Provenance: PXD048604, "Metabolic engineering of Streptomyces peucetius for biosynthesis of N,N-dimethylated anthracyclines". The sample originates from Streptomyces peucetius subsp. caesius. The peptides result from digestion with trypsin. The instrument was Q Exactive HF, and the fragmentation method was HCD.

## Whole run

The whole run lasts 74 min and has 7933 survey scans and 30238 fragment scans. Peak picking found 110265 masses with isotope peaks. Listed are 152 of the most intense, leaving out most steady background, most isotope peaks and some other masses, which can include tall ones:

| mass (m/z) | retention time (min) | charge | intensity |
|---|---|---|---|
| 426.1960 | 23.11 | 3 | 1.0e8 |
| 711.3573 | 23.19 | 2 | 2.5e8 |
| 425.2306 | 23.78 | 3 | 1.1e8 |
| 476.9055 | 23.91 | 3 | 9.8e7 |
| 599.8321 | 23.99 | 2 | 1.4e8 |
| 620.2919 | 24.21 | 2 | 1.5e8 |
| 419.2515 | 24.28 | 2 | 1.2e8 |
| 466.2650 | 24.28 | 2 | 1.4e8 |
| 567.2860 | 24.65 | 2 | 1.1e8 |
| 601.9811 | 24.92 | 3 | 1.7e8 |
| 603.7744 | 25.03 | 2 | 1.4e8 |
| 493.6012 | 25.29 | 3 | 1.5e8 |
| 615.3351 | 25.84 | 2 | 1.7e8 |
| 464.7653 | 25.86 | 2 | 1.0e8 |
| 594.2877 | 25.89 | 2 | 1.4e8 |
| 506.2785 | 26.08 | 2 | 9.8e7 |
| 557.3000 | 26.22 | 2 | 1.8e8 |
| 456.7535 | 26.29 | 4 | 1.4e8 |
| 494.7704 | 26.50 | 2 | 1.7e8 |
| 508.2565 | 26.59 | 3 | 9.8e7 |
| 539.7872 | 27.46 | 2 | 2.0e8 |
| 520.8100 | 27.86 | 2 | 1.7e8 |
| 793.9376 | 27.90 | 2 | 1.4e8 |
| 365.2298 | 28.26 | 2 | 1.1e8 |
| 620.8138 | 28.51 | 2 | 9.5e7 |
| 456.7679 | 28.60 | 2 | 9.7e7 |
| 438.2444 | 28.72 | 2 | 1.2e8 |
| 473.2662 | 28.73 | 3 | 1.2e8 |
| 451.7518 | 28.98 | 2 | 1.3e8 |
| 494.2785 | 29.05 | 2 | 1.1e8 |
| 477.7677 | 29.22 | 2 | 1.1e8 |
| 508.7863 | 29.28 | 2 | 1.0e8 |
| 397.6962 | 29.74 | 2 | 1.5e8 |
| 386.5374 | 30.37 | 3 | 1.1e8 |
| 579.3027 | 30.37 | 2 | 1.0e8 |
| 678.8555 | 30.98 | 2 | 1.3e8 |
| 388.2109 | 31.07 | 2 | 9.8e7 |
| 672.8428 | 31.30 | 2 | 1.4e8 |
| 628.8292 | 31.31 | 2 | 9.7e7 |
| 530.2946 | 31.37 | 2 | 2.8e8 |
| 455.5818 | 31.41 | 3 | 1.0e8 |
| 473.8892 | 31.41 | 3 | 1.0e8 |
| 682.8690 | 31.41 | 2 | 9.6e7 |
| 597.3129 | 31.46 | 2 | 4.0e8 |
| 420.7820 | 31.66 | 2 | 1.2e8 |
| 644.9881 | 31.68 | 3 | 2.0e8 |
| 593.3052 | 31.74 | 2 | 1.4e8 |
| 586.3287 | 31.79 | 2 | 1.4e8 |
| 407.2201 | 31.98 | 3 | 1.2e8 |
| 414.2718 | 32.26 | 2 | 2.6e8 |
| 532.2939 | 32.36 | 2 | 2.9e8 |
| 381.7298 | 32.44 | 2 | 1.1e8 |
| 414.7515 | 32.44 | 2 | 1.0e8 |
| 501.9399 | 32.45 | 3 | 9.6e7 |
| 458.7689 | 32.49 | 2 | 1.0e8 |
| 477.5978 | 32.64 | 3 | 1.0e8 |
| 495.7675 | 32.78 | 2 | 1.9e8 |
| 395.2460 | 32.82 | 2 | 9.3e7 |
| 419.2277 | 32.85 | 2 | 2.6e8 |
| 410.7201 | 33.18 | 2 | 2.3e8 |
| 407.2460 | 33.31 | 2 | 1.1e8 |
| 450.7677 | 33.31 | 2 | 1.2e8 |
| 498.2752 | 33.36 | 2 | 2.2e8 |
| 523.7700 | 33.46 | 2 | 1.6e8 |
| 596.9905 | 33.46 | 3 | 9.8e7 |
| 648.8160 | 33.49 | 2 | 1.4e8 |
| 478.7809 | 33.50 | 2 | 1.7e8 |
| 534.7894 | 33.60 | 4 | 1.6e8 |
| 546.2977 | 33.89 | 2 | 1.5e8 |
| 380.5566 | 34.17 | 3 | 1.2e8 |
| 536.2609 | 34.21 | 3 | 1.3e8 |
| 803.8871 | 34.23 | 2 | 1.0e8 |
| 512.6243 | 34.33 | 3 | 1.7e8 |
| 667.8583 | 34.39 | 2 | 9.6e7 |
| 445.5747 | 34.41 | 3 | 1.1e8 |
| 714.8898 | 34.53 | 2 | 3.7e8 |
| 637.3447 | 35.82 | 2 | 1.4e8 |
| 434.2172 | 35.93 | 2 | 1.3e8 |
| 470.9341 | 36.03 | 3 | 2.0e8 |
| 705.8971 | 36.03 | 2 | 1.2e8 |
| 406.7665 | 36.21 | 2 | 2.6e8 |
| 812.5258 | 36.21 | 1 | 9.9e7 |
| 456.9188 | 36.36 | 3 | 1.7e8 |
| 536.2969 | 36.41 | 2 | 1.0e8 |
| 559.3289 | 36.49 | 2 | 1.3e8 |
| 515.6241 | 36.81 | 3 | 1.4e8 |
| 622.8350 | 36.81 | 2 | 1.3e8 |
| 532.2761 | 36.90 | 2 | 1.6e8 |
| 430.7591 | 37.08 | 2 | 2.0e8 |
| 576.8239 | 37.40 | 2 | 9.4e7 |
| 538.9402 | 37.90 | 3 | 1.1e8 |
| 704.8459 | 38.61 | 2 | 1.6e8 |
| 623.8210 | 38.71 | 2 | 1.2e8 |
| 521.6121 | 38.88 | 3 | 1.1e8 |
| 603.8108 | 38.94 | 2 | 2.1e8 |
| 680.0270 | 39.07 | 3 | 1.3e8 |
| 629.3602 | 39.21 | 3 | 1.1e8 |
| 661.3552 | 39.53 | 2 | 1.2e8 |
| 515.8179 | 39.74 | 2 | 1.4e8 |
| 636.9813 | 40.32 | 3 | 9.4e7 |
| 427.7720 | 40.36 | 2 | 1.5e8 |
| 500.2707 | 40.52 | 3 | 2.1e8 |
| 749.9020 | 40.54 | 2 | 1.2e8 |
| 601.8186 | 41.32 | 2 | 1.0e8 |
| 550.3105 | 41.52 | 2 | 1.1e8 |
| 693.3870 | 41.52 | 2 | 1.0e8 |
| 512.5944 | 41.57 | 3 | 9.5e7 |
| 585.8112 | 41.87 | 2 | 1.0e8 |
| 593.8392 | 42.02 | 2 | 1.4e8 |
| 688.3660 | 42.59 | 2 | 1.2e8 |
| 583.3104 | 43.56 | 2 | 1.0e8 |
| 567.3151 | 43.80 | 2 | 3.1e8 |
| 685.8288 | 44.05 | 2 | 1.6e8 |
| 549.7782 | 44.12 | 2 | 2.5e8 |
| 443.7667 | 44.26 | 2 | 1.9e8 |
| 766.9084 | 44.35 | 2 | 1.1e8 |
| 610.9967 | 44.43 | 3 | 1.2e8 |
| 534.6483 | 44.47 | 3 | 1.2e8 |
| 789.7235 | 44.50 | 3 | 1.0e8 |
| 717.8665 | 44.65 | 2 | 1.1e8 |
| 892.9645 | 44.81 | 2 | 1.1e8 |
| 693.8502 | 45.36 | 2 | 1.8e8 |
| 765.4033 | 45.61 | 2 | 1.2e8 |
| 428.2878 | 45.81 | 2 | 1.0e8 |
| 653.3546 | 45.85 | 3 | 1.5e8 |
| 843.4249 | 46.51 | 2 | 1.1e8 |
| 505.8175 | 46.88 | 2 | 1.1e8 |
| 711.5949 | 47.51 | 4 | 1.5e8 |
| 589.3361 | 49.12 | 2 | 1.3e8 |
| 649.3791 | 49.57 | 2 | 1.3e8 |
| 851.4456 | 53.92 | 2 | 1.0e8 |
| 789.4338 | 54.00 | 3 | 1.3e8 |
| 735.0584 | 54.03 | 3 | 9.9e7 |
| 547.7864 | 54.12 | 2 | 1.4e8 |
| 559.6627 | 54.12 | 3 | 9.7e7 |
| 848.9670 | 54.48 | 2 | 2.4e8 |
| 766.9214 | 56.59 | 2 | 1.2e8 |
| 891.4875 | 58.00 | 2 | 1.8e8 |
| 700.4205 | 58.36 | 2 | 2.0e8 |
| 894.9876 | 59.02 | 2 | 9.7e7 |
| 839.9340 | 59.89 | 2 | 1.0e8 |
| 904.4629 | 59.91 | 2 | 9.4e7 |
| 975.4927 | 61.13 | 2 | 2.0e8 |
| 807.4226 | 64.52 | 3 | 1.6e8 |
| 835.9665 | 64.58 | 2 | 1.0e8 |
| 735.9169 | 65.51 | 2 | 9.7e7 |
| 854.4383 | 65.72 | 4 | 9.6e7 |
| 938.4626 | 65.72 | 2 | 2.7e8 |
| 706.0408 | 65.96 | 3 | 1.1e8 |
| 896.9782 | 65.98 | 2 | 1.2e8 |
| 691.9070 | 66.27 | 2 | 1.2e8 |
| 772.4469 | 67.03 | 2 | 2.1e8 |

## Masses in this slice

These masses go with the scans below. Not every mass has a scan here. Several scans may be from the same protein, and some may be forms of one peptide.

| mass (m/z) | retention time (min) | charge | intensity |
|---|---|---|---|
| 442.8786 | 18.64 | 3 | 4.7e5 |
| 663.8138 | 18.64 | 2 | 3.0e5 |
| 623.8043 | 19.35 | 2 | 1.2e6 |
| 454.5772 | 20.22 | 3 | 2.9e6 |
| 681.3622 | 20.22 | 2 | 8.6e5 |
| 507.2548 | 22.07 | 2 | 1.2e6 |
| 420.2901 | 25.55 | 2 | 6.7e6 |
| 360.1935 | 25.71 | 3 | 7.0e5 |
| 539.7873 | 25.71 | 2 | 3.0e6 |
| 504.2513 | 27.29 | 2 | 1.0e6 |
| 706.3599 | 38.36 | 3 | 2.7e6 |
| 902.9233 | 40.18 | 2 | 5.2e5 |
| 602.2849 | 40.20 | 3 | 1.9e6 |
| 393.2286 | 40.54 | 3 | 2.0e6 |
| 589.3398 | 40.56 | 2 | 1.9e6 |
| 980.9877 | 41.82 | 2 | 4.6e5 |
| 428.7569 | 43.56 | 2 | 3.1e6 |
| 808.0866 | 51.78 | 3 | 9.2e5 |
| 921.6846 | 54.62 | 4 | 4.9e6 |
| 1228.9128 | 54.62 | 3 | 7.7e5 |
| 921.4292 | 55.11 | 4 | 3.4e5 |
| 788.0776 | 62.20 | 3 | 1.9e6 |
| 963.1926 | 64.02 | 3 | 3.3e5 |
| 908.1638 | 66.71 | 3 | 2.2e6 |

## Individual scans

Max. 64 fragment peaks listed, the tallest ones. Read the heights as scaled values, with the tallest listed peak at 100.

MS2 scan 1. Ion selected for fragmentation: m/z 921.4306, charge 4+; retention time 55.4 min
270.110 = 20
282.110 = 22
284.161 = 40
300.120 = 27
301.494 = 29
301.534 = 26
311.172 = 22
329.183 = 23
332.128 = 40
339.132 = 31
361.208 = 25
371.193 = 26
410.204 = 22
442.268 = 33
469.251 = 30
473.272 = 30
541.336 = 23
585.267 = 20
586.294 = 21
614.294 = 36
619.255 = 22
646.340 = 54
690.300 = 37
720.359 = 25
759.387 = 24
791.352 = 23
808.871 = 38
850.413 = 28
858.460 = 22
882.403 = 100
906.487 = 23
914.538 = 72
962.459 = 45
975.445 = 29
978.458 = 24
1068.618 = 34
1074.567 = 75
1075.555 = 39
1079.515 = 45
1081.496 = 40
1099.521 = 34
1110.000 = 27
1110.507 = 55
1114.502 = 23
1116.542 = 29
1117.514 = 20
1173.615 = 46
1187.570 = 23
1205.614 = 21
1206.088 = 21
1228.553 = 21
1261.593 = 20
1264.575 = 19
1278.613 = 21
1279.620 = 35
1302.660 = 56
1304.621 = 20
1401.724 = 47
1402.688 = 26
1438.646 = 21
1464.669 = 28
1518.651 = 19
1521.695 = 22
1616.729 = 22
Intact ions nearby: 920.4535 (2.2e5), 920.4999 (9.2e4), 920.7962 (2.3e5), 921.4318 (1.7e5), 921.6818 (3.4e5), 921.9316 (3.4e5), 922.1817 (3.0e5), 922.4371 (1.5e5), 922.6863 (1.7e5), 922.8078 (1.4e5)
Annotated peaks: 361.208 [y3], 646.340 [y6], 962.459 [y9], 1099.521 [y10], 1616.729 [y16], 808.871 [y16++], 882.403 [y17++], 975.445 [y19++], 1081.496 [y21++], 1110.000 [y22++], 1438.646 [y27++], 1278.613 [b12], 1464.669 [b13], 1521.695 [b14], 585.267 [y11-NH3++], 284.161 [b3-H2O], 371.193 [b4-H2O], 1261.593 [b12-NH3], 270.110 [internal-GPD], 282.110 [internal-PDS-H2O], 300.120 [internal-PDS], 1110.507 [y22++ isotope]
Call: LSTSGTFIHGNYWGPDSVFGSANTSHGC[Carbamidomethyl]VGLN[Deamidated]DVK
Assignment confidence: fairly confident, 85%
Close rivals: n/a
From: Ig-like domain-containing protein (OGH68_23120, A0ABY6IAQ6)

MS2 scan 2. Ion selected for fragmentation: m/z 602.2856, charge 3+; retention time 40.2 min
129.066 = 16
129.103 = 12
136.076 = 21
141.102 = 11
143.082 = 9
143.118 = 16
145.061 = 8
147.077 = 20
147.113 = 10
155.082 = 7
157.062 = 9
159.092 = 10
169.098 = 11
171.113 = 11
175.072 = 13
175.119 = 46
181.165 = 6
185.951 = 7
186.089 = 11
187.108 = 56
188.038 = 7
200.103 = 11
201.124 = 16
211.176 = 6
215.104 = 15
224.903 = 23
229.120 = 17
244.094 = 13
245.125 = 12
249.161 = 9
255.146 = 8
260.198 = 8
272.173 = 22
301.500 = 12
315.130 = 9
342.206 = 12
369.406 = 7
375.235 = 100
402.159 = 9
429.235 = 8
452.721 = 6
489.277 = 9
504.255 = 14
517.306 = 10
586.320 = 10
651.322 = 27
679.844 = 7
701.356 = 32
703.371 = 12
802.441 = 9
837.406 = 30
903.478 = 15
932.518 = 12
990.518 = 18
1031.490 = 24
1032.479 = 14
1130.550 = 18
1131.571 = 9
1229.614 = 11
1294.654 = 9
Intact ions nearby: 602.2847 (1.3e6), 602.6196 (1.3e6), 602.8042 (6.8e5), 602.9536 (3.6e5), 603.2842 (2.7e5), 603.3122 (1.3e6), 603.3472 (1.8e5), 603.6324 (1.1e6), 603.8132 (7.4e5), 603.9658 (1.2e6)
Annotated peaks: 175.119 [y1], 504.255 [y4], 651.322 [y5], 837.406 [y6], 1031.490 [y8], 1130.550 [y9], 1229.614 [y10], 679.844 [y11++], 175.072 [b2], 157.062 [b2-H2O], 244.094 [b3-H2O], 147.077 [a2], 315.130 [internal-GQE], 159.092 [W immonium]
Call: SSSGQEVVGHWFNSQR
Assignment confidence: confident, 99%
Close rivals: n/a
From: Ig-like domain-containing protein (OGH68_23120, A0ABY6IAQ6)

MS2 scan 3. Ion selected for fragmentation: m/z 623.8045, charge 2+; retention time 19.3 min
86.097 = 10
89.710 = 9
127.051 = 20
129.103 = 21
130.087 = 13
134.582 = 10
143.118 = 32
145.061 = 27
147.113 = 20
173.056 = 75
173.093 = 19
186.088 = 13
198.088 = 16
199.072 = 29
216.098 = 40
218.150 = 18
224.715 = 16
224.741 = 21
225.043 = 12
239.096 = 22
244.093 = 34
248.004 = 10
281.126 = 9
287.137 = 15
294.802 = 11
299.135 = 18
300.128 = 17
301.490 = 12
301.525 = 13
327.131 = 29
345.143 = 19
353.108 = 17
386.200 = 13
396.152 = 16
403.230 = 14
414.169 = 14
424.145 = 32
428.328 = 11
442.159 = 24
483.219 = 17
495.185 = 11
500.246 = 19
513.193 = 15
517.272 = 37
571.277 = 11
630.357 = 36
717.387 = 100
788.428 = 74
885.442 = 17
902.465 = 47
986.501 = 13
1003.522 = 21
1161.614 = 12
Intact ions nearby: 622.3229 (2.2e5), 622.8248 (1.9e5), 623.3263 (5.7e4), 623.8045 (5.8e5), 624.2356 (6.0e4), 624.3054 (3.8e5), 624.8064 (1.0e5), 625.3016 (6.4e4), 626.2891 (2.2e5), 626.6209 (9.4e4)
Annotated peaks: 147.113 [y1], 218.150 [y2], 403.230 [y4], 517.272 [y5], 630.357 [y6], 717.387 [y7], 788.428 [y8], 902.465 [y9], 1003.522 [y10], 173.056 [b2], 244.093 [b3], 345.143 [b4], 129.103 [y1-H2O], 130.087 [y1-NH3], 386.200 [y4-NH3], 500.246 [y5-NH3], 885.442 [y9-NH3], 986.501 [y10-NH3], 327.131 [b4-H2O], 442.159 [b5-NH3], 513.193 [b6-NH3], 145.061 [a2], 216.098 [a3], 173.093 [internal-AT], 186.088 [internal-NA], 287.137 [internal-ATN], 300.128 [internal-NNA], 86.097 [L/I immonium]
Call: N[Deamidated]GATNASINNAAK
Assignment confidence: confident, 98%
Close rivals: n/a
From: Ig-like domain-containing protein (OGH68_23120, A0ABY6IAQ6)

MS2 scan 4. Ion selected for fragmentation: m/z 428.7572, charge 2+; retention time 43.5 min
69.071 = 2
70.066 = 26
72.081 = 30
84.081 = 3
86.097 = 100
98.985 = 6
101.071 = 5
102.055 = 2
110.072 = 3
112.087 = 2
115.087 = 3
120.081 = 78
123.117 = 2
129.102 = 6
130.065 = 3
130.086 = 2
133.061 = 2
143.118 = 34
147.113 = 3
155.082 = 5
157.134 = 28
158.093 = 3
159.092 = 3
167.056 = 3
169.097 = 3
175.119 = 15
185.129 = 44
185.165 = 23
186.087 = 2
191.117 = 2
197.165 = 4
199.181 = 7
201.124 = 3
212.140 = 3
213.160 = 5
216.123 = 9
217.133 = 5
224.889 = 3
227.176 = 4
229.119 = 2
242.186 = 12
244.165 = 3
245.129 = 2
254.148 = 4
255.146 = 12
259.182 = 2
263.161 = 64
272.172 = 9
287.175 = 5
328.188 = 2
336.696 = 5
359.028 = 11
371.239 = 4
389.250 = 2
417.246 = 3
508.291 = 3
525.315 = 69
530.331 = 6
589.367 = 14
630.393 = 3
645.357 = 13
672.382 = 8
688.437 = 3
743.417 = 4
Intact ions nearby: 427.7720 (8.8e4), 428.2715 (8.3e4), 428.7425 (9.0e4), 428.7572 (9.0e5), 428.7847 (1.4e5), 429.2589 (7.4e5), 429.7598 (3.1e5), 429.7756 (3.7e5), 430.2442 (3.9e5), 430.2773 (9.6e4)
Annotated peaks: 175.119 [y1], 272.172 [y2], 371.239 [y3], 525.315 [y5], 263.161 [y5++], 672.382 [y6], 336.696 [y6++], 743.417 [y7], 185.129 [b2], 158.093 [y1-NH3], 255.146 [y2-NH3], 508.291 [y5-NH3], 157.134 [a2], 155.082 [internal-PG], 217.133 [internal-FP-CO], 245.129 [internal-FP], 254.148 [internal-PGV], 70.066 [P immonium], 72.081 [V immonium], 86.097 [L/I immonium], 112.087 [R-NH3 immonium], 120.081 [F immonium]
Call: IAFPGVPR
Assignment confidence: confident, 99%
Close rivals: n/a

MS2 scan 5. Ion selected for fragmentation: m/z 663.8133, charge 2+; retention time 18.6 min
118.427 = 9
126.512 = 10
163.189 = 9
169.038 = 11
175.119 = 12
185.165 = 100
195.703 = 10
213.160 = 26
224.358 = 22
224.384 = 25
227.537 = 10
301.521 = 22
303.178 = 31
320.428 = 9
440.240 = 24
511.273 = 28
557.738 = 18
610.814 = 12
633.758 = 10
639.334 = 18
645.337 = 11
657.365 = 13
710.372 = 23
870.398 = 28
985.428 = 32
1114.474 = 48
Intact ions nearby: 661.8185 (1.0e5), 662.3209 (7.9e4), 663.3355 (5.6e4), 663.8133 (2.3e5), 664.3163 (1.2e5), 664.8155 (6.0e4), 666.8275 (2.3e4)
Annotated peaks: 175.119 [y1], 303.178 [y3], 440.240 [y4], 511.273 [y5], 639.334 [y6], 710.372 [y7], 870.398 [y8], 985.428 [y9], 1114.474 [y10], 557.738 [y10++], 213.160 [b2], 185.165 [a2]
Call: VLEDC[Carbamidomethyl]AQAHGAR
Assignment confidence: confident, 99%
Close rivals: n/a
From: Daunorubicin biosynthesis sensory transduction protein DnrJ (dnrJ, P25048)

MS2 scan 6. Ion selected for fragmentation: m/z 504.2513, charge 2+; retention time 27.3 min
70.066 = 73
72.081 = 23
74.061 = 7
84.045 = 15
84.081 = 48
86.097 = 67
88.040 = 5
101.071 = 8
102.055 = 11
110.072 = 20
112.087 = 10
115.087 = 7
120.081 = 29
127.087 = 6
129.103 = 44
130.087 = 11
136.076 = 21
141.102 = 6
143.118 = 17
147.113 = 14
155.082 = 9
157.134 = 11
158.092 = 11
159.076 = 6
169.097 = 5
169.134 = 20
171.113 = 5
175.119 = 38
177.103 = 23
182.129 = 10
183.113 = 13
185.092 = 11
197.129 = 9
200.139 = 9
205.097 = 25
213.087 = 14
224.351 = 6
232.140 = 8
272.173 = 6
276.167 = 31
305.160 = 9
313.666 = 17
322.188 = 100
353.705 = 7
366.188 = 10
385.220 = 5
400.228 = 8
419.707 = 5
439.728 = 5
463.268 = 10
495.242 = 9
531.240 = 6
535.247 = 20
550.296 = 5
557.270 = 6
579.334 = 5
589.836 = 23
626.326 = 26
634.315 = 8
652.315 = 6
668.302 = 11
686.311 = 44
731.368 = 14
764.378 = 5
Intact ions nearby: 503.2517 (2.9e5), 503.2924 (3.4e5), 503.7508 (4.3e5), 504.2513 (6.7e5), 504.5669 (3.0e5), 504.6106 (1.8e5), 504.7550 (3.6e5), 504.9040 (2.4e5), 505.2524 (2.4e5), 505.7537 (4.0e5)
Annotated peaks: 175.119 [y1], 322.188 [y2], 550.296 [y4], 353.705 [y5++], 439.728 [y7++], 686.311 [b6], 158.092 [y1-NH3], 305.160 [y2-NH3], 668.302 [b6-H2O], 102.055 [a1], 159.076 [a2], 495.242 [parent-H2O++], 385.220 [internal-DRL], 84.045 [E-H2O immonium], 86.097 [L/I immonium], 88.040 [D immonium], 112.087 [R-NH3 immonium], 120.081 [F immonium]
Call: EGDRLDFR
Assignment confidence: confident, 99%
Close rivals: n/a

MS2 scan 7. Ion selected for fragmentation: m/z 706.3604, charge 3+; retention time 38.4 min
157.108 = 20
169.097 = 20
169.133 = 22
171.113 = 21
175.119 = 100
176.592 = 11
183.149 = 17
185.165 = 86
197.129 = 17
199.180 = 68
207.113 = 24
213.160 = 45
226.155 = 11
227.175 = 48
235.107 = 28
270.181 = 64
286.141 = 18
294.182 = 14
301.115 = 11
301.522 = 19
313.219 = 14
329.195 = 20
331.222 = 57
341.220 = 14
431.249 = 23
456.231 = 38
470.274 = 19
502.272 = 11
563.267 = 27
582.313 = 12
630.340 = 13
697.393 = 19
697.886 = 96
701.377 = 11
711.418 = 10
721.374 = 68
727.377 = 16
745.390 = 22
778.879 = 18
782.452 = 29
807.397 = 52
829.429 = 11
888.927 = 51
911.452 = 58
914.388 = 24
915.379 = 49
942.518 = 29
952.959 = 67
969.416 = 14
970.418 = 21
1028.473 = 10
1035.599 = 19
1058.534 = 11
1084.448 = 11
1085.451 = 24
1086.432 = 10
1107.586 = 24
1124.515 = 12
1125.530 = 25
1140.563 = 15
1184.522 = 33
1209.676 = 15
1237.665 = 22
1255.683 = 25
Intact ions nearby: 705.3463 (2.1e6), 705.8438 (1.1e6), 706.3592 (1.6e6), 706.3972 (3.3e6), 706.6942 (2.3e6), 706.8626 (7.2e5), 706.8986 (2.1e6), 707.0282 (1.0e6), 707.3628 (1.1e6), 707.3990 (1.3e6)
Annotated peaks: 175.119 [y1], 331.222 [y2], 745.390 [y6], 1058.534 [y9], 721.374 [y14++], 778.879 [y15++], 807.397 [y16++], 888.927 [y17++], 952.959 [y19++], 213.160 [b2], 270.181 [b3], 341.220 [b4], 157.108 [y1-H2O], 727.377 [y6-H2O], 1140.563 [y10-NH3], 185.165 [a2], 301.115 [internal-DGGA]
Call: VLGAYGDGGAVVTPDAEVDRR
Assignment confidence: confident, 99%
Close rivals: n/a
From: Daunorubicin biosynthesis sensory transduction protein DnrJ (dnrJ, P25048)

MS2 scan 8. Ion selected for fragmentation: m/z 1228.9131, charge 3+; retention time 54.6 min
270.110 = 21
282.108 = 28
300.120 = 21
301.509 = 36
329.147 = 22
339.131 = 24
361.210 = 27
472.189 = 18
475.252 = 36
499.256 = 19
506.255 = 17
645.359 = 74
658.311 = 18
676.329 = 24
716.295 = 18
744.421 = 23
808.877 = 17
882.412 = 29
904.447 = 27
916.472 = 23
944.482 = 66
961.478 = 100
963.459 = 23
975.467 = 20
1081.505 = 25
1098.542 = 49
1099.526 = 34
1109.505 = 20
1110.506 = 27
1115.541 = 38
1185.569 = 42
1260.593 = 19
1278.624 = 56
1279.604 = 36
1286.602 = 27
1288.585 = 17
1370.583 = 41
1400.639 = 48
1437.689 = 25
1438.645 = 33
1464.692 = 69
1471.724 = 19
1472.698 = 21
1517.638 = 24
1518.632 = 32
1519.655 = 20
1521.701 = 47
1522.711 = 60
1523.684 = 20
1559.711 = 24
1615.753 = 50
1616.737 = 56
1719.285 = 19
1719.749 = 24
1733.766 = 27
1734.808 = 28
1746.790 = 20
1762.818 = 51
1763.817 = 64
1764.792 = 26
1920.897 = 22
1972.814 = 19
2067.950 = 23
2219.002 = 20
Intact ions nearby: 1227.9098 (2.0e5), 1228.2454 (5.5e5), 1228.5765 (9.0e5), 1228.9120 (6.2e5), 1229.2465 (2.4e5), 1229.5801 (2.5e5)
Annotated peaks: 361.210 [y3], 475.252 [y4], 645.359 [y6], 744.421 [y7], 904.447 [y8], 961.478 [y9], 1098.542 [y10], 1185.569 [y11], 1286.602 [y12], 1472.698 [y14], 1559.711 [y15], 1616.737 [y16], 808.877 [y16++], 1763.817 [y17], 882.412 [y17++], 975.467 [y19++], 1081.505 [y21++], 2219.002 [y22], 1438.645 [y27++], 944.482 [b9], 1115.541 [b11], 1278.624 [b12], 1464.692 [b13], 1521.701 [b14], 1733.766 [b16], 1519.655 [b29++], 1719.285 [b33++], 1746.790 [y17-NH3], 676.329 [b7-H2O], 1260.593 [b12-H2O], 270.110 [internal-GPD], 282.108 [internal-PDS-H2O], 300.120 [internal-PDS], 329.147 [internal-NDV], 1522.711 [b14 isotope]
Call: LSTSGTFIHGNYWGPDSVFGSAN[Deamidated]TSHGC[Carbamidomethyl]VGLNDVK selected as M+2
Assignment confidence: fairly confident, 85%
Close rivals: LSTSGTFIHGNYWGPDSVFGSANTSHGC[Carbamidomethyl]VGLNDVK selected as M+3 (doubtful, 5%)
Deamidation and a 13C precursor both add about 1 Da.
From: Ig-like domain-containing protein (OGH68_23120, A0ABY6IAQ6)

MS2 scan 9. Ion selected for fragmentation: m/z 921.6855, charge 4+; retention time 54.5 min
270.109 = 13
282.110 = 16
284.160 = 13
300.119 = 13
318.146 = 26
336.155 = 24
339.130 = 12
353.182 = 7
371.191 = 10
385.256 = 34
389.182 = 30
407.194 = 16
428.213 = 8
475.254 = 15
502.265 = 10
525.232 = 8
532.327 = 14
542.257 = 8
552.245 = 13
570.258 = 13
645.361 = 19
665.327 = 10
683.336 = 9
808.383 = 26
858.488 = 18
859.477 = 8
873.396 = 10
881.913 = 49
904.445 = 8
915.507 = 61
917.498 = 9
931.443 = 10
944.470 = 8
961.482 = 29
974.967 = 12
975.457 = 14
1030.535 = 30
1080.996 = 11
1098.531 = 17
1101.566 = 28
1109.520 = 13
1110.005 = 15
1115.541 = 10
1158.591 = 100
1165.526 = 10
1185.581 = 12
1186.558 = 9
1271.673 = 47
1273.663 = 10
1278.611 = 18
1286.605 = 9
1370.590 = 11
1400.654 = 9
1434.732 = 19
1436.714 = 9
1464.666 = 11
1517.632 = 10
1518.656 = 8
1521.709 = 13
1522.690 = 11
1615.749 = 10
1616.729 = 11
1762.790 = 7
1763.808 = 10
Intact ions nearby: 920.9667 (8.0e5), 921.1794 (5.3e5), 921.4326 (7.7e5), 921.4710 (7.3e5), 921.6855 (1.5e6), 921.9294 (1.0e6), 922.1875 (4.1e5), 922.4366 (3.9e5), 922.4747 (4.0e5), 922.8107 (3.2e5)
Annotated peaks: 475.254 [y4], 645.361 [y6], 904.445 [y8], 961.482 [y9], 1098.531 [y10], 1185.581 [y11], 1286.605 [y12], 1400.654 [y13], 1615.749 [y16], 808.383 [y16++], 1762.790 [y17], 881.913 [y17++], 931.443 [y18++], 974.967 [y19++], 1080.996 [y21++], 1109.520 [y22++], 944.470 [b9], 1115.541 [b11], 1278.611 [b12], 1464.666 [b13], 1521.709 [b14], 873.396 [y17-NH3++], 284.160 [b3-H2O], 371.191 [b4-H2O], 428.213 [b5-H2O], 270.109 [internal-GPD], 282.110 [internal-PDS-H2O], 300.119 [internal-PDS], 1763.808 [y17 isotope]
Call: LSTSGTFIHGNYWGPDSVFGSANTSHGC[Carbamidomethyl]VGLNDVK selected as M+2
Assignment confidence: confident, 99%
Close rivals: n/a
From: Ig-like domain-containing protein (OGH68_23120, A0ABY6IAQ6)

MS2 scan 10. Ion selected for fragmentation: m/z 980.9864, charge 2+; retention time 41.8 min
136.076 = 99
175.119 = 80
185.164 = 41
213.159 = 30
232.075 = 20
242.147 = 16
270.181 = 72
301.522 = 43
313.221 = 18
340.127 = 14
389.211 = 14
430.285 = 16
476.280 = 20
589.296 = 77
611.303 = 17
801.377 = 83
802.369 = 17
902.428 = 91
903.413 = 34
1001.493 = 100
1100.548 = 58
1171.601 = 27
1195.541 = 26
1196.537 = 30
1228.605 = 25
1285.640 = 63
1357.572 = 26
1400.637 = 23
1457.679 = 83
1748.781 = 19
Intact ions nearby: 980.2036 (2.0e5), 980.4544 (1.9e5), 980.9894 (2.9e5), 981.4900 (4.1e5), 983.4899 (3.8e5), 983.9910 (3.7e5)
Against scan 7, the neutral mass is about 156.10 Da lighter. Recurring here: scan 7's b2, b3 and y1. Shifted by that mass: scan 7's y6 to 589.296 (y5 here), y9 to 902.428 (y8 here).
Annotated peaks: 175.119 [y1], 389.211 [y3], 589.296 [y5], 801.377 [y7], 902.428 [y8], 1001.493 [y9], 1100.548 [y10], 1171.601 [y11], 1228.605 [y12], 1285.640 [y13], 1400.637 [y14], 1457.679 [y15], 1748.781 [y18], 213.159 [b2], 270.181 [b3], 802.369 [y16-NH3++], 185.164 [a2], 242.147 [internal-LGA], 136.076 [Y immonium]
Call: VLGAYGDGGAVVTPDAEVDR
Assignment confidence: confident, 99%
Close rivals: n/a
From: Daunorubicin biosynthesis sensory transduction protein DnrJ (dnrJ, P25048)

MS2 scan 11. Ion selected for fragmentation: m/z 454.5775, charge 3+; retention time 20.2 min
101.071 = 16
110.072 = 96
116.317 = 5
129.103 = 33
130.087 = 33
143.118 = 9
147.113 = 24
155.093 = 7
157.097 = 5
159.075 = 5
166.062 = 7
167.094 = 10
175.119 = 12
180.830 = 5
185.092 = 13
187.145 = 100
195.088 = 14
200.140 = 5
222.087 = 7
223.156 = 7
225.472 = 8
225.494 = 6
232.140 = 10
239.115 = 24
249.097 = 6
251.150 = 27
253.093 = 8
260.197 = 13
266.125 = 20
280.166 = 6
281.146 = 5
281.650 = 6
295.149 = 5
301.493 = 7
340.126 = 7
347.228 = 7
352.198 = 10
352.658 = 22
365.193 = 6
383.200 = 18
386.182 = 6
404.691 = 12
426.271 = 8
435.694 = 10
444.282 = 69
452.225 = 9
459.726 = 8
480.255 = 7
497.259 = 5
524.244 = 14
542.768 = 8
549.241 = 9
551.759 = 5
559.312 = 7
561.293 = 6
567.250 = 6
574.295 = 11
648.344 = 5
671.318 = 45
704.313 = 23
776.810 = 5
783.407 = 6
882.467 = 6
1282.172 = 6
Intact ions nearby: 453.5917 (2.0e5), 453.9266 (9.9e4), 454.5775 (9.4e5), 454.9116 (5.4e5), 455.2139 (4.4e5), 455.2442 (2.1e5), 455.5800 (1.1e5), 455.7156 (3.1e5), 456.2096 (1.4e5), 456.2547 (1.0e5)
Annotated peaks: 147.113 [y1], 260.197 [y2], 347.228 [y3], 444.282 [y4], 559.312 [y5], 783.407 [y7], 882.467 [y8], 574.295 [y10++], 352.198 [b3], 480.255 [b4], 459.726 [b8++], 129.103 [y1-H2O], 130.087 [y1-NH3], 426.271 [y4-H2O], 383.200 [y7-H2O++], 497.259 [y9-NH3++], 281.650 [b5-NH3++], 648.344 [b6-H2O], 542.768 [b10-H2O++], 187.145 [a2], 157.097 [internal-PS-CO], 185.092 [internal-PS], 223.156 [internal-LH-CO], 251.150 [internal-LH], 253.093 [internal-HD], 266.125 [internal-HQ], 340.126 [internal-SHD], 365.193 [internal-HQV], 452.225 [internal-HQVS], 101.071 [Q immonium], 110.072 [H immonium]
Call: TLHQVSHDPSLK
Assignment confidence: confident, 99%
Close rivals: n/a

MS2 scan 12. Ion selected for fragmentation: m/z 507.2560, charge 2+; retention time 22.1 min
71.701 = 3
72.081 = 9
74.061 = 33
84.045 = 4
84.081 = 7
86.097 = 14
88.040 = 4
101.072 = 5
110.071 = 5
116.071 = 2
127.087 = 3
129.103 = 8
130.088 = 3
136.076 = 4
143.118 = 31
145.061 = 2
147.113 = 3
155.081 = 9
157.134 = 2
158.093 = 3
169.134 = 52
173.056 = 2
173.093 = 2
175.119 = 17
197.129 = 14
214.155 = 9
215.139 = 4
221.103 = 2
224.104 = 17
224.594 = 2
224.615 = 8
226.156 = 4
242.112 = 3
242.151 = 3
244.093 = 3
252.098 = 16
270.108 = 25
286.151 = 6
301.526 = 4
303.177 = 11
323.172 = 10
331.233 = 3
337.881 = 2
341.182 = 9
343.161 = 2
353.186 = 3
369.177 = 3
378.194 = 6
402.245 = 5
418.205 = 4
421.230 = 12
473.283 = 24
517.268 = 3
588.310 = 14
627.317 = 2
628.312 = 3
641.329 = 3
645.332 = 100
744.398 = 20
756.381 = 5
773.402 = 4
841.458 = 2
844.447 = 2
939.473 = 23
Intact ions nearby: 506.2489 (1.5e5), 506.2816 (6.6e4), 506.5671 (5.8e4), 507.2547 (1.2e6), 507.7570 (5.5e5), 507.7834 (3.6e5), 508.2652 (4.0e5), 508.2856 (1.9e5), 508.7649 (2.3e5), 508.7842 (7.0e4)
Annotated peaks: 175.119 [y1], 303.177 [y2], 402.245 [y3], 473.283 [y4], 588.310 [y5], 645.332 [y6], 323.172 [y6++], 744.398 [y7], 841.458 [y8], 421.230 [y8++], 173.056 [b2], 270.108 [b3], 369.177 [b4], 158.093 [y1-NH3], 286.151 [y2-NH3], 627.317 [y6-H2O], 252.098 [b3-H2O], 88.040 [a1], 145.061 [a2], 242.112 [a3], 341.182 [a4], 127.087 [internal-GP-CO], 155.081 [internal-GP], 169.134 [internal-PV-CO], 197.129 [internal-PV], 244.093 [internal-GDA], 343.161 [internal-VGDA], 72.081 [V immonium], 84.045 [Q-NH3 immonium], 101.072 [Q immonium]
Call: DGPVGDAVQR
Assignment confidence: confident, 99%
Close rivals: n/a

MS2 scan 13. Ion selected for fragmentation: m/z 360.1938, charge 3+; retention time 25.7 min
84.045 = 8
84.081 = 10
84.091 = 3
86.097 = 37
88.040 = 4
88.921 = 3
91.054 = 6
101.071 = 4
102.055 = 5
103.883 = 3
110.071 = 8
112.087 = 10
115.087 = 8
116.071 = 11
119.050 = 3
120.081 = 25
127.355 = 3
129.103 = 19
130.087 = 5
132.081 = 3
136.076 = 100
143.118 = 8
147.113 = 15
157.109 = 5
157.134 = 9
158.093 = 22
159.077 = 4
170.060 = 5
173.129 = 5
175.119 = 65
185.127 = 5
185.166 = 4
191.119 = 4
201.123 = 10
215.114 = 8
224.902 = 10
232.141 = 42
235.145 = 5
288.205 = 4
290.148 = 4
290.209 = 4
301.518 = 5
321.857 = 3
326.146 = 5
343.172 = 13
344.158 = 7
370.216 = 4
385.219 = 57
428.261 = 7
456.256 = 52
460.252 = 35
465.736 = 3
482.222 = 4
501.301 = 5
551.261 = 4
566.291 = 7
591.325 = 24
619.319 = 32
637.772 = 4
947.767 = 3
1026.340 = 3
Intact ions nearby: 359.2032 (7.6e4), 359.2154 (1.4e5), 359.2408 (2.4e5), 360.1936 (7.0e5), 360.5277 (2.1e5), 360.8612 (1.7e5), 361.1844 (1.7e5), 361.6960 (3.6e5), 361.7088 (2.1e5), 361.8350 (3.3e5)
Annotated peaks: 175.119 [y1], 232.141 [y2], 460.252 [y4], 385.219 [b3], 456.256 [b4], 619.319 [b5], 157.109 [y1-H2O], 158.093 [y1-NH3], 215.114 [y2-NH3], 343.172 [y3-H2O], 344.158 [y3-NH3], 428.261 [a4], 591.325 [a5], 84.045 [E-H2O immonium], 86.097 [L/I immonium], 88.040 [D immonium], 102.055 [E immonium], 112.087 [R-NH3 immonium], 136.076 [Y immonium]
Call: RLDAYVEGR
Assignment confidence: confident, 99%
Close rivals: n/a
From: Daunorubicin biosynthesis sensory transduction protein DnrJ (dnrJ, P25048)

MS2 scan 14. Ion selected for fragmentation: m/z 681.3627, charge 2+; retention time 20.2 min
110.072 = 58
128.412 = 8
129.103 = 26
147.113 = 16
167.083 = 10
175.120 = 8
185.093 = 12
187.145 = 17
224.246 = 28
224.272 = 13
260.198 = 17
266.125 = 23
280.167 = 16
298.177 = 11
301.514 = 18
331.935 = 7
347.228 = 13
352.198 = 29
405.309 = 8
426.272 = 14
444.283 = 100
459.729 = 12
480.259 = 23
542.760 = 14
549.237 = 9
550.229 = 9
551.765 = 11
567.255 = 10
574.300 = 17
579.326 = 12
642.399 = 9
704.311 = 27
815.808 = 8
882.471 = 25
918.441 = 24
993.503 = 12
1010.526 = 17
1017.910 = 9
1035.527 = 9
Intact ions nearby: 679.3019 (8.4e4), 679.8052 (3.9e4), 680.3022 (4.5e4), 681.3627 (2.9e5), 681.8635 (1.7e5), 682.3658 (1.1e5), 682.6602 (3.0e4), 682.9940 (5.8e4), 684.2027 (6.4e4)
The same neutral mass as scan 11, in a different charge state and at about the same time. Recurring here: scan 11's b4, b8++, y1, y2, y3, y4, y8 and y10++.
Annotated peaks: 147.113 [y1], 260.198 [y2], 347.228 [y3], 444.283 [y4], 882.471 [y8], 1010.526 [y9], 574.300 [y10++], 352.198 [b3], 480.259 [b4], 579.326 [b5], 918.441 [b8], 459.729 [b8++], 551.765 [b10++], 129.103 [y1-H2O], 426.272 [y4-H2O], 993.503 [y9-NH3], 542.760 [b10-H2O++], 187.145 [a2], 167.083 [internal-PS-H2O], 185.093 [internal-PS], 266.125 [internal-HQ], 280.167 [internal-PSL-H2O], 298.177 [internal-PSL], 110.072 [H immonium]
Call: TLHQVSHDPSLK
Assignment confidence: confident, 99%
Close rivals: n/a

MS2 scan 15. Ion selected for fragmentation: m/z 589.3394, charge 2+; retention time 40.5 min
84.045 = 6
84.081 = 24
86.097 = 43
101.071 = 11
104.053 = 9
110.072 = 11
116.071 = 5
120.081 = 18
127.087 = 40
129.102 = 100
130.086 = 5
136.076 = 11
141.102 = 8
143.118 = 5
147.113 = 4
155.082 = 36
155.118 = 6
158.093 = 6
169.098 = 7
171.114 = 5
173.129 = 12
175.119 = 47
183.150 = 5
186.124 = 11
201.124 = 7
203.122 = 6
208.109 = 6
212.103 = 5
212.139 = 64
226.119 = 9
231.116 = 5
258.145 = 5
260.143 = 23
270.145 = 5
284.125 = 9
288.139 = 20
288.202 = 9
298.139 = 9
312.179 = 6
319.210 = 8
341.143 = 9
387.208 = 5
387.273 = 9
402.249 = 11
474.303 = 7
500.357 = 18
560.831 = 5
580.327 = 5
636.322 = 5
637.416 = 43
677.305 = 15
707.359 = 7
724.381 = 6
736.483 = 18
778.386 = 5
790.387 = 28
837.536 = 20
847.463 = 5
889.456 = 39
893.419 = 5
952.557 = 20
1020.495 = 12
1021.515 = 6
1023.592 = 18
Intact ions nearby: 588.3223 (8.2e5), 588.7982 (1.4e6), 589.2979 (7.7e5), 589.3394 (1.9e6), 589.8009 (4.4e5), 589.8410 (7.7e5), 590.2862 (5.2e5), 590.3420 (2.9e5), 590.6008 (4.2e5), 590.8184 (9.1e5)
Annotated peaks: 175.119 [y1], 288.202 [y2], 387.273 [y3], 500.357 [y4], 637.416 [y5], 319.210 [y5++], 736.483 [y6], 837.536 [y7], 952.557 [y8], 1023.592 [y9], 560.831 [y10++], 155.082 [b2], 226.119 [b3], 341.143 [b4], 158.093 [y1-NH3], 208.109 [b3-H2O], 387.208 [b8-H2O++], 127.087 [a2], 580.327 [parent-H2O++], 141.102 [internal-PA-CO], 169.098 [internal-PA], 173.129 [internal-TV-CO], 201.124 [internal-TV], 284.125 [internal-PAD], 86.097 [L/I immonium], 110.072 [H immonium]
Call: GPADTVHLVLR
Assignment confidence: confident, 99%
Close rivals: n/a
From: Gfo/Idh/MocA family oxidoreductase (OGH68_09725, A0ABY6I429)

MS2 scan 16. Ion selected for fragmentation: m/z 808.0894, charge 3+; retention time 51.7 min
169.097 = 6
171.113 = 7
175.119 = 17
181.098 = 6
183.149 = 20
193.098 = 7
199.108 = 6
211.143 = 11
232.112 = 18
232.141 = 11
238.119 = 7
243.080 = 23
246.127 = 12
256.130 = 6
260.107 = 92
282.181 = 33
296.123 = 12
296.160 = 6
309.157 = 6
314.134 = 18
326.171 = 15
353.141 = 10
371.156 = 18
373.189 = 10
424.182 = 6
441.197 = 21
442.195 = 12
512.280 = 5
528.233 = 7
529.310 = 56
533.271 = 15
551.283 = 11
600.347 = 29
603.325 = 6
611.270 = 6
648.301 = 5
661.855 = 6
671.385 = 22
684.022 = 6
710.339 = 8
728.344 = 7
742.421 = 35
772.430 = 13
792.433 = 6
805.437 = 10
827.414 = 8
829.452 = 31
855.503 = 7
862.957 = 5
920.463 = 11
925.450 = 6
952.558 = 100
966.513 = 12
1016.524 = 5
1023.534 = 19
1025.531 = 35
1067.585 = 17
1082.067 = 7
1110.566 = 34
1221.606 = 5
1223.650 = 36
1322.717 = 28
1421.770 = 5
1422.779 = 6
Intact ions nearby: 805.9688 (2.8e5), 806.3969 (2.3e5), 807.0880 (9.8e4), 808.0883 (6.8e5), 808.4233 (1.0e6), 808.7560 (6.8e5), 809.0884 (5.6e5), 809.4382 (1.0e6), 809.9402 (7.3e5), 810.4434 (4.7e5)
Annotated peaks: 175.119 [y1], 232.141 [y2], 772.430 [y7], 829.452 [y8], 966.513 [y9], 1023.534 [y10], 1110.566 [y11], 1223.650 [y12], 1322.717 [y13], 805.437 [y16++], 862.957 [y17++], 920.463 [y18++], 1025.531 [y20++], 684.022 [y20+++], 1082.067 [y21++], 260.107 [b2], 373.189 [b3], 529.310 [y5-H2O], 603.325 [y12-H2O++], 1016.524 [y20-H2O++], 232.112 [a2], 171.113 [internal-IG], 183.149 [internal-LP-CO], 211.143 [internal-LP], 326.171 [internal-PLD], 441.197 [internal-PLDD], 528.233 [internal-PLDDS]
Call: VC[Carbamidomethyl]LPLDDSTVVLSGHGPQTTIGR
Assignment confidence: confident, 99%
Close rivals: n/a
From: MBL fold metallo-hydrolase (OGH68_06195, A0ABY6I523)

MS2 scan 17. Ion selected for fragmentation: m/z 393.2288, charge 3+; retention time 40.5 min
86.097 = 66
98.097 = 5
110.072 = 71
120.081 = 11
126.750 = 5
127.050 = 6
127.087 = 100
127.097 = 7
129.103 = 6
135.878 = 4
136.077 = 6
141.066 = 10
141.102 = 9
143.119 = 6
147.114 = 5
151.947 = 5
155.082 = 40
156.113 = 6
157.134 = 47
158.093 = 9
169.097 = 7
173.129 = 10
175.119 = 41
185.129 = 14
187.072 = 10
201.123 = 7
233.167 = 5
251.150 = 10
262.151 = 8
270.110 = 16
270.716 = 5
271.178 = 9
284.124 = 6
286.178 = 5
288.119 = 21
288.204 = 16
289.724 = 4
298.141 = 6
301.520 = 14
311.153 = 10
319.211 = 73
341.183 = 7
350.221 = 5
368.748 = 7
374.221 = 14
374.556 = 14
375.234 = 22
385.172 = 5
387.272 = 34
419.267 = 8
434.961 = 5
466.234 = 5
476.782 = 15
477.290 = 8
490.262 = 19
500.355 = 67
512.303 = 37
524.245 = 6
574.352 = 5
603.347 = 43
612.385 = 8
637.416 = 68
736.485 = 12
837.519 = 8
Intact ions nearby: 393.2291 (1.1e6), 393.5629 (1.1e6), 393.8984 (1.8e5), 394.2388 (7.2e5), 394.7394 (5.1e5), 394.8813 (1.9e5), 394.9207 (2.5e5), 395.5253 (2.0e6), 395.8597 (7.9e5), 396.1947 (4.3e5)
The same neutral mass as scan 15, at another charge and at about the same time. Shared peaks include that scan's b2, y1, y2, y3, y4, y5, y5++ and y6.
Annotated peaks: 175.119 [y1], 288.204 [y2], 387.272 [y3], 500.355 [y4], 637.416 [y5], 319.211 [y5++], 736.485 [y6], 368.748 [y6++], 419.267 [y7++], 476.782 [y8++], 512.303 [y9++], 374.221 [y10+++], 155.082 [b2], 158.093 [y1-NH3], 271.178 [y2-NH3], 127.087 [a2], 141.102 [internal-PA-CO], 169.097 [internal-PA], 173.129 [internal-TV-CO], 187.072 [internal-AD], 201.123 [internal-TV], 251.150 [internal-HL], 270.110 [internal-ADT-H2O], 284.124 [internal-PAD], 288.119 [internal-ADT], 350.221 [internal-VHL], 385.172 [internal-PADT], 86.097 [L/I immonium], 110.072 [H immonium], 374.556 [y10+++ isotope]
Call: GPADTVHLVLR
Assignment confidence: confident, 99%
Close rivals: n/a
From: Gfo/Idh/MocA family oxidoreductase (OGH68_09725, A0ABY6I429)

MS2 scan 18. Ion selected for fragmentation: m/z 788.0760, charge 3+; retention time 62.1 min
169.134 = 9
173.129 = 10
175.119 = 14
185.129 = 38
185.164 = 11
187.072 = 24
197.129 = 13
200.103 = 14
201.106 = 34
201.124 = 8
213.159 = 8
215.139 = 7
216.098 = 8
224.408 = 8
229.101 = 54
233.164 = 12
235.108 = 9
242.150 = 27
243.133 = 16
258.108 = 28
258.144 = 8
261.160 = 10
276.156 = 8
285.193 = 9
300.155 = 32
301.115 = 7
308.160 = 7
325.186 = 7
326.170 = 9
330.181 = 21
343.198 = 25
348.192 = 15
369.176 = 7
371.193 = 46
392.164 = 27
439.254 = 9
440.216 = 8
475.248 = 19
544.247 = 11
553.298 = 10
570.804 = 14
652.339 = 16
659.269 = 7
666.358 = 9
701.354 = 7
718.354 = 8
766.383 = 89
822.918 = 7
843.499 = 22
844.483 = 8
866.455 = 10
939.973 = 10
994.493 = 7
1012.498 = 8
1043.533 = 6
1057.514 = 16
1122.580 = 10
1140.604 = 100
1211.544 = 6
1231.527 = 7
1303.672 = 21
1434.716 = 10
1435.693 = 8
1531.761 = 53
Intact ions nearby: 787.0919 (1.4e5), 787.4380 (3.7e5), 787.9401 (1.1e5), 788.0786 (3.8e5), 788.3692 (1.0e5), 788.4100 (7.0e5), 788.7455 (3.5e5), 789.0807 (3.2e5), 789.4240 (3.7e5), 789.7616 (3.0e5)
Annotated peaks: 276.156 [y2], 475.248 [y4], 1140.604 [y10], 570.804 [y10++], 1303.672 [y11], 652.339 [y11++], 1434.716 [y12], 1531.761 [y13], 766.383 [y13++], 822.918 [y14++], 939.973 [y16++], 185.129 [b2], 242.150 [b3], 371.193 [b4], 258.144 [y2-H2O], 1122.580 [y10-H2O], 343.198 [a4], 173.129 [internal-SL-CO], 187.072 [internal-GE], 200.103 [internal-AQ], 201.106 [internal-PM-CO], 201.124 [internal-SL], 215.139 [internal-EI-CO], 229.101 [internal-PM], 233.164 [internal-IF-CO], 235.108 [internal-FS], 243.133 [internal-EI], 258.108 [internal-QE], 261.160 [internal-IF], 300.155 [internal-GEI], 330.181 [internal-IFS-H2O], 348.192 [internal-IFS], 392.164 [internal-PMY], 666.358 [internal-PSLRPD]
Call: LAGEIFSLPMYPSLRPDAQEK
Assignment confidence: confident, 99%
Close rivals: n/a
From: Daunorubicin biosynthesis sensory transduction protein DnrJ (dnrJ, P25048)

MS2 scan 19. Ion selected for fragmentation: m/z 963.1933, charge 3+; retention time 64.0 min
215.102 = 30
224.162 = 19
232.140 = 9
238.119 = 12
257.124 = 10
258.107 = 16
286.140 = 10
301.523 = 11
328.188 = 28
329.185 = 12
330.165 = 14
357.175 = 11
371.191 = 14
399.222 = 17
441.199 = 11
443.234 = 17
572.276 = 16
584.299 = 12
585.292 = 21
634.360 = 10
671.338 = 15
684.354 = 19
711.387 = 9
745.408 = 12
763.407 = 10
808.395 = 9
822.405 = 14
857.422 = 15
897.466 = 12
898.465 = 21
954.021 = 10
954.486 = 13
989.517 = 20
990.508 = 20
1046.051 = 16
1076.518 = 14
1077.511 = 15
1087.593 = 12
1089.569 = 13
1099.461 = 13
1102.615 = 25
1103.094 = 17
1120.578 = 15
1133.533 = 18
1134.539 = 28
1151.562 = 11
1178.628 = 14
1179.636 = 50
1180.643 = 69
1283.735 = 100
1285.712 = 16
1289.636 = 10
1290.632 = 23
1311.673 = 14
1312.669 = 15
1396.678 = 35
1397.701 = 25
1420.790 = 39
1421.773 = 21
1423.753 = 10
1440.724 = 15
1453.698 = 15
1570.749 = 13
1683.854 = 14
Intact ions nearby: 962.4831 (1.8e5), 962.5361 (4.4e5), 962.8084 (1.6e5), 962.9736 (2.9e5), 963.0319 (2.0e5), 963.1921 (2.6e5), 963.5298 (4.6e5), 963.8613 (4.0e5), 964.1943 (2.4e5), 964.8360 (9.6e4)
Annotated peaks: 1087.593 [y10], 1283.735 [y12], 1420.790 [y13], 954.021 [y18++], 989.517 [y19++], 1046.051 [y20++], 1102.615 [y21++], 1180.643 [y23++], 215.102 [b2], 328.188 [b3], 399.222 [b4], 585.292 [b6], 684.354 [b7], 1683.854 [b17-H2O], 258.107 [internal-AEG], 286.140 [internal-EGV], 357.175 [internal-VEQ], 371.191 [internal-IAEG]
Call: DVIAEGVILANGDTVHPVSVEQTLLAAR
Assignment confidence: fairly confident, 90%
Close rivals: n/a

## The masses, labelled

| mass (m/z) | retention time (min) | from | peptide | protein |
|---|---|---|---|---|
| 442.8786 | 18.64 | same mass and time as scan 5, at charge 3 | VLEDC[Carbamidomethyl]AQAHGAR | dnrJ |
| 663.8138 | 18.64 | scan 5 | VLEDC[Carbamidomethyl]AQAHGAR | dnrJ |
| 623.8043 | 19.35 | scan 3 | N[Deamidated]GATNASINNAAK | Ig-like domain-containing protein (A0ABY6IAQ6) |
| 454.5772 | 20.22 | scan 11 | TLHQVSHDPSLK | - |
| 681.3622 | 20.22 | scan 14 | TLHQVSHDPSLK | - |
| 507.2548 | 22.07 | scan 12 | DGPVGDAVQR | - |
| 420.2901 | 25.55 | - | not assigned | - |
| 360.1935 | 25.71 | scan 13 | RLDAYVEGR | dnrJ |
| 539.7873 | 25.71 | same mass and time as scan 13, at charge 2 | RLDAYVEGR | dnrJ |
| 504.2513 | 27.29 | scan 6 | EGDRLDFR | - |
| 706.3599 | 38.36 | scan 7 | VLGAYGDGGAVVTPDAEVDRR | dnrJ |
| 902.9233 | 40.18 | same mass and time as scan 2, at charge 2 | SSSGQEVVGHWFNSQR | Ig-like domain-containing protein (A0ABY6IAQ6) |
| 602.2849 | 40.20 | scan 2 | SSSGQEVVGHWFNSQR | Ig-like domain-containing protein (A0ABY6IAQ6) |
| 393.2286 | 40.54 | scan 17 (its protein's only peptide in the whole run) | GPADTVHLVLR | Gfo/Idh/MocA family oxidoreductase (A0ABY6I429) (rests on one peptide) |
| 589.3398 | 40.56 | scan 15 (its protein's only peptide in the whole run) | GPADTVHLVLR | Gfo/Idh/MocA family oxidoreductase (A0ABY6I429) (rests on one peptide) |
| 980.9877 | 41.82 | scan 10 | VLGAYGDGGAVVTPDAEVDR | dnrJ |
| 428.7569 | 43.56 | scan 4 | IAFPGVPR | - |
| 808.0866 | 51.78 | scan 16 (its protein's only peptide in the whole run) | VC[Carbamidomethyl]LPLDDSTVVLSGHGPQTTIGR | MBL fold metallo-hydrolase (A0ABY6I523) (rests on one peptide) |
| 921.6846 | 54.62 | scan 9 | LSTSGTFIHGNYWGPDSVFGSANTSHGC[Carbamidomethyl]VGLNDVK selected as M+2 | Ig-like domain-containing protein (A0ABY6IAQ6) |
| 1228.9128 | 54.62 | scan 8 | LSTSGTFIHGNYWGPDSVFGSAN[Deamidated]TSHGC[Carbamidomethyl]VGLNDVK selected as M+2 | Ig-like domain-containing protein (A0ABY6IAQ6) |
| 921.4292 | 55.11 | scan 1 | LSTSGTFIHGNYWGPDSVFGSANTSHGC[Carbamidomethyl]VGLN[Deamidated]DVK | Ig-like domain-containing protein (A0ABY6IAQ6) |
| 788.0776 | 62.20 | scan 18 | LAGEIFSLPMYPSLRPDAQEK | dnrJ |
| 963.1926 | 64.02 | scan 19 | DVIAEGVILANGDTVHPVSVEQTLLAAR | - |
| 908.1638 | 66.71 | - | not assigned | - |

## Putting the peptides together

- Scans 1, 2, 3, 8 and 9: 3 peptides of Ig-like domain-containing protein (OGH68_23120, A0ABY6IAQ6). These scans cover residues 71-83, 196-211 and 334-368 of its 422 residues.
- Scans 5, 7, 10, 13 and 18: 5 peptides of Daunorubicin biosynthesis sensory transduction protein DnrJ (dnrJ, P25048). These scans cover residues 154-165, 187-207, 246-254 and 338-358 of its 370 residues.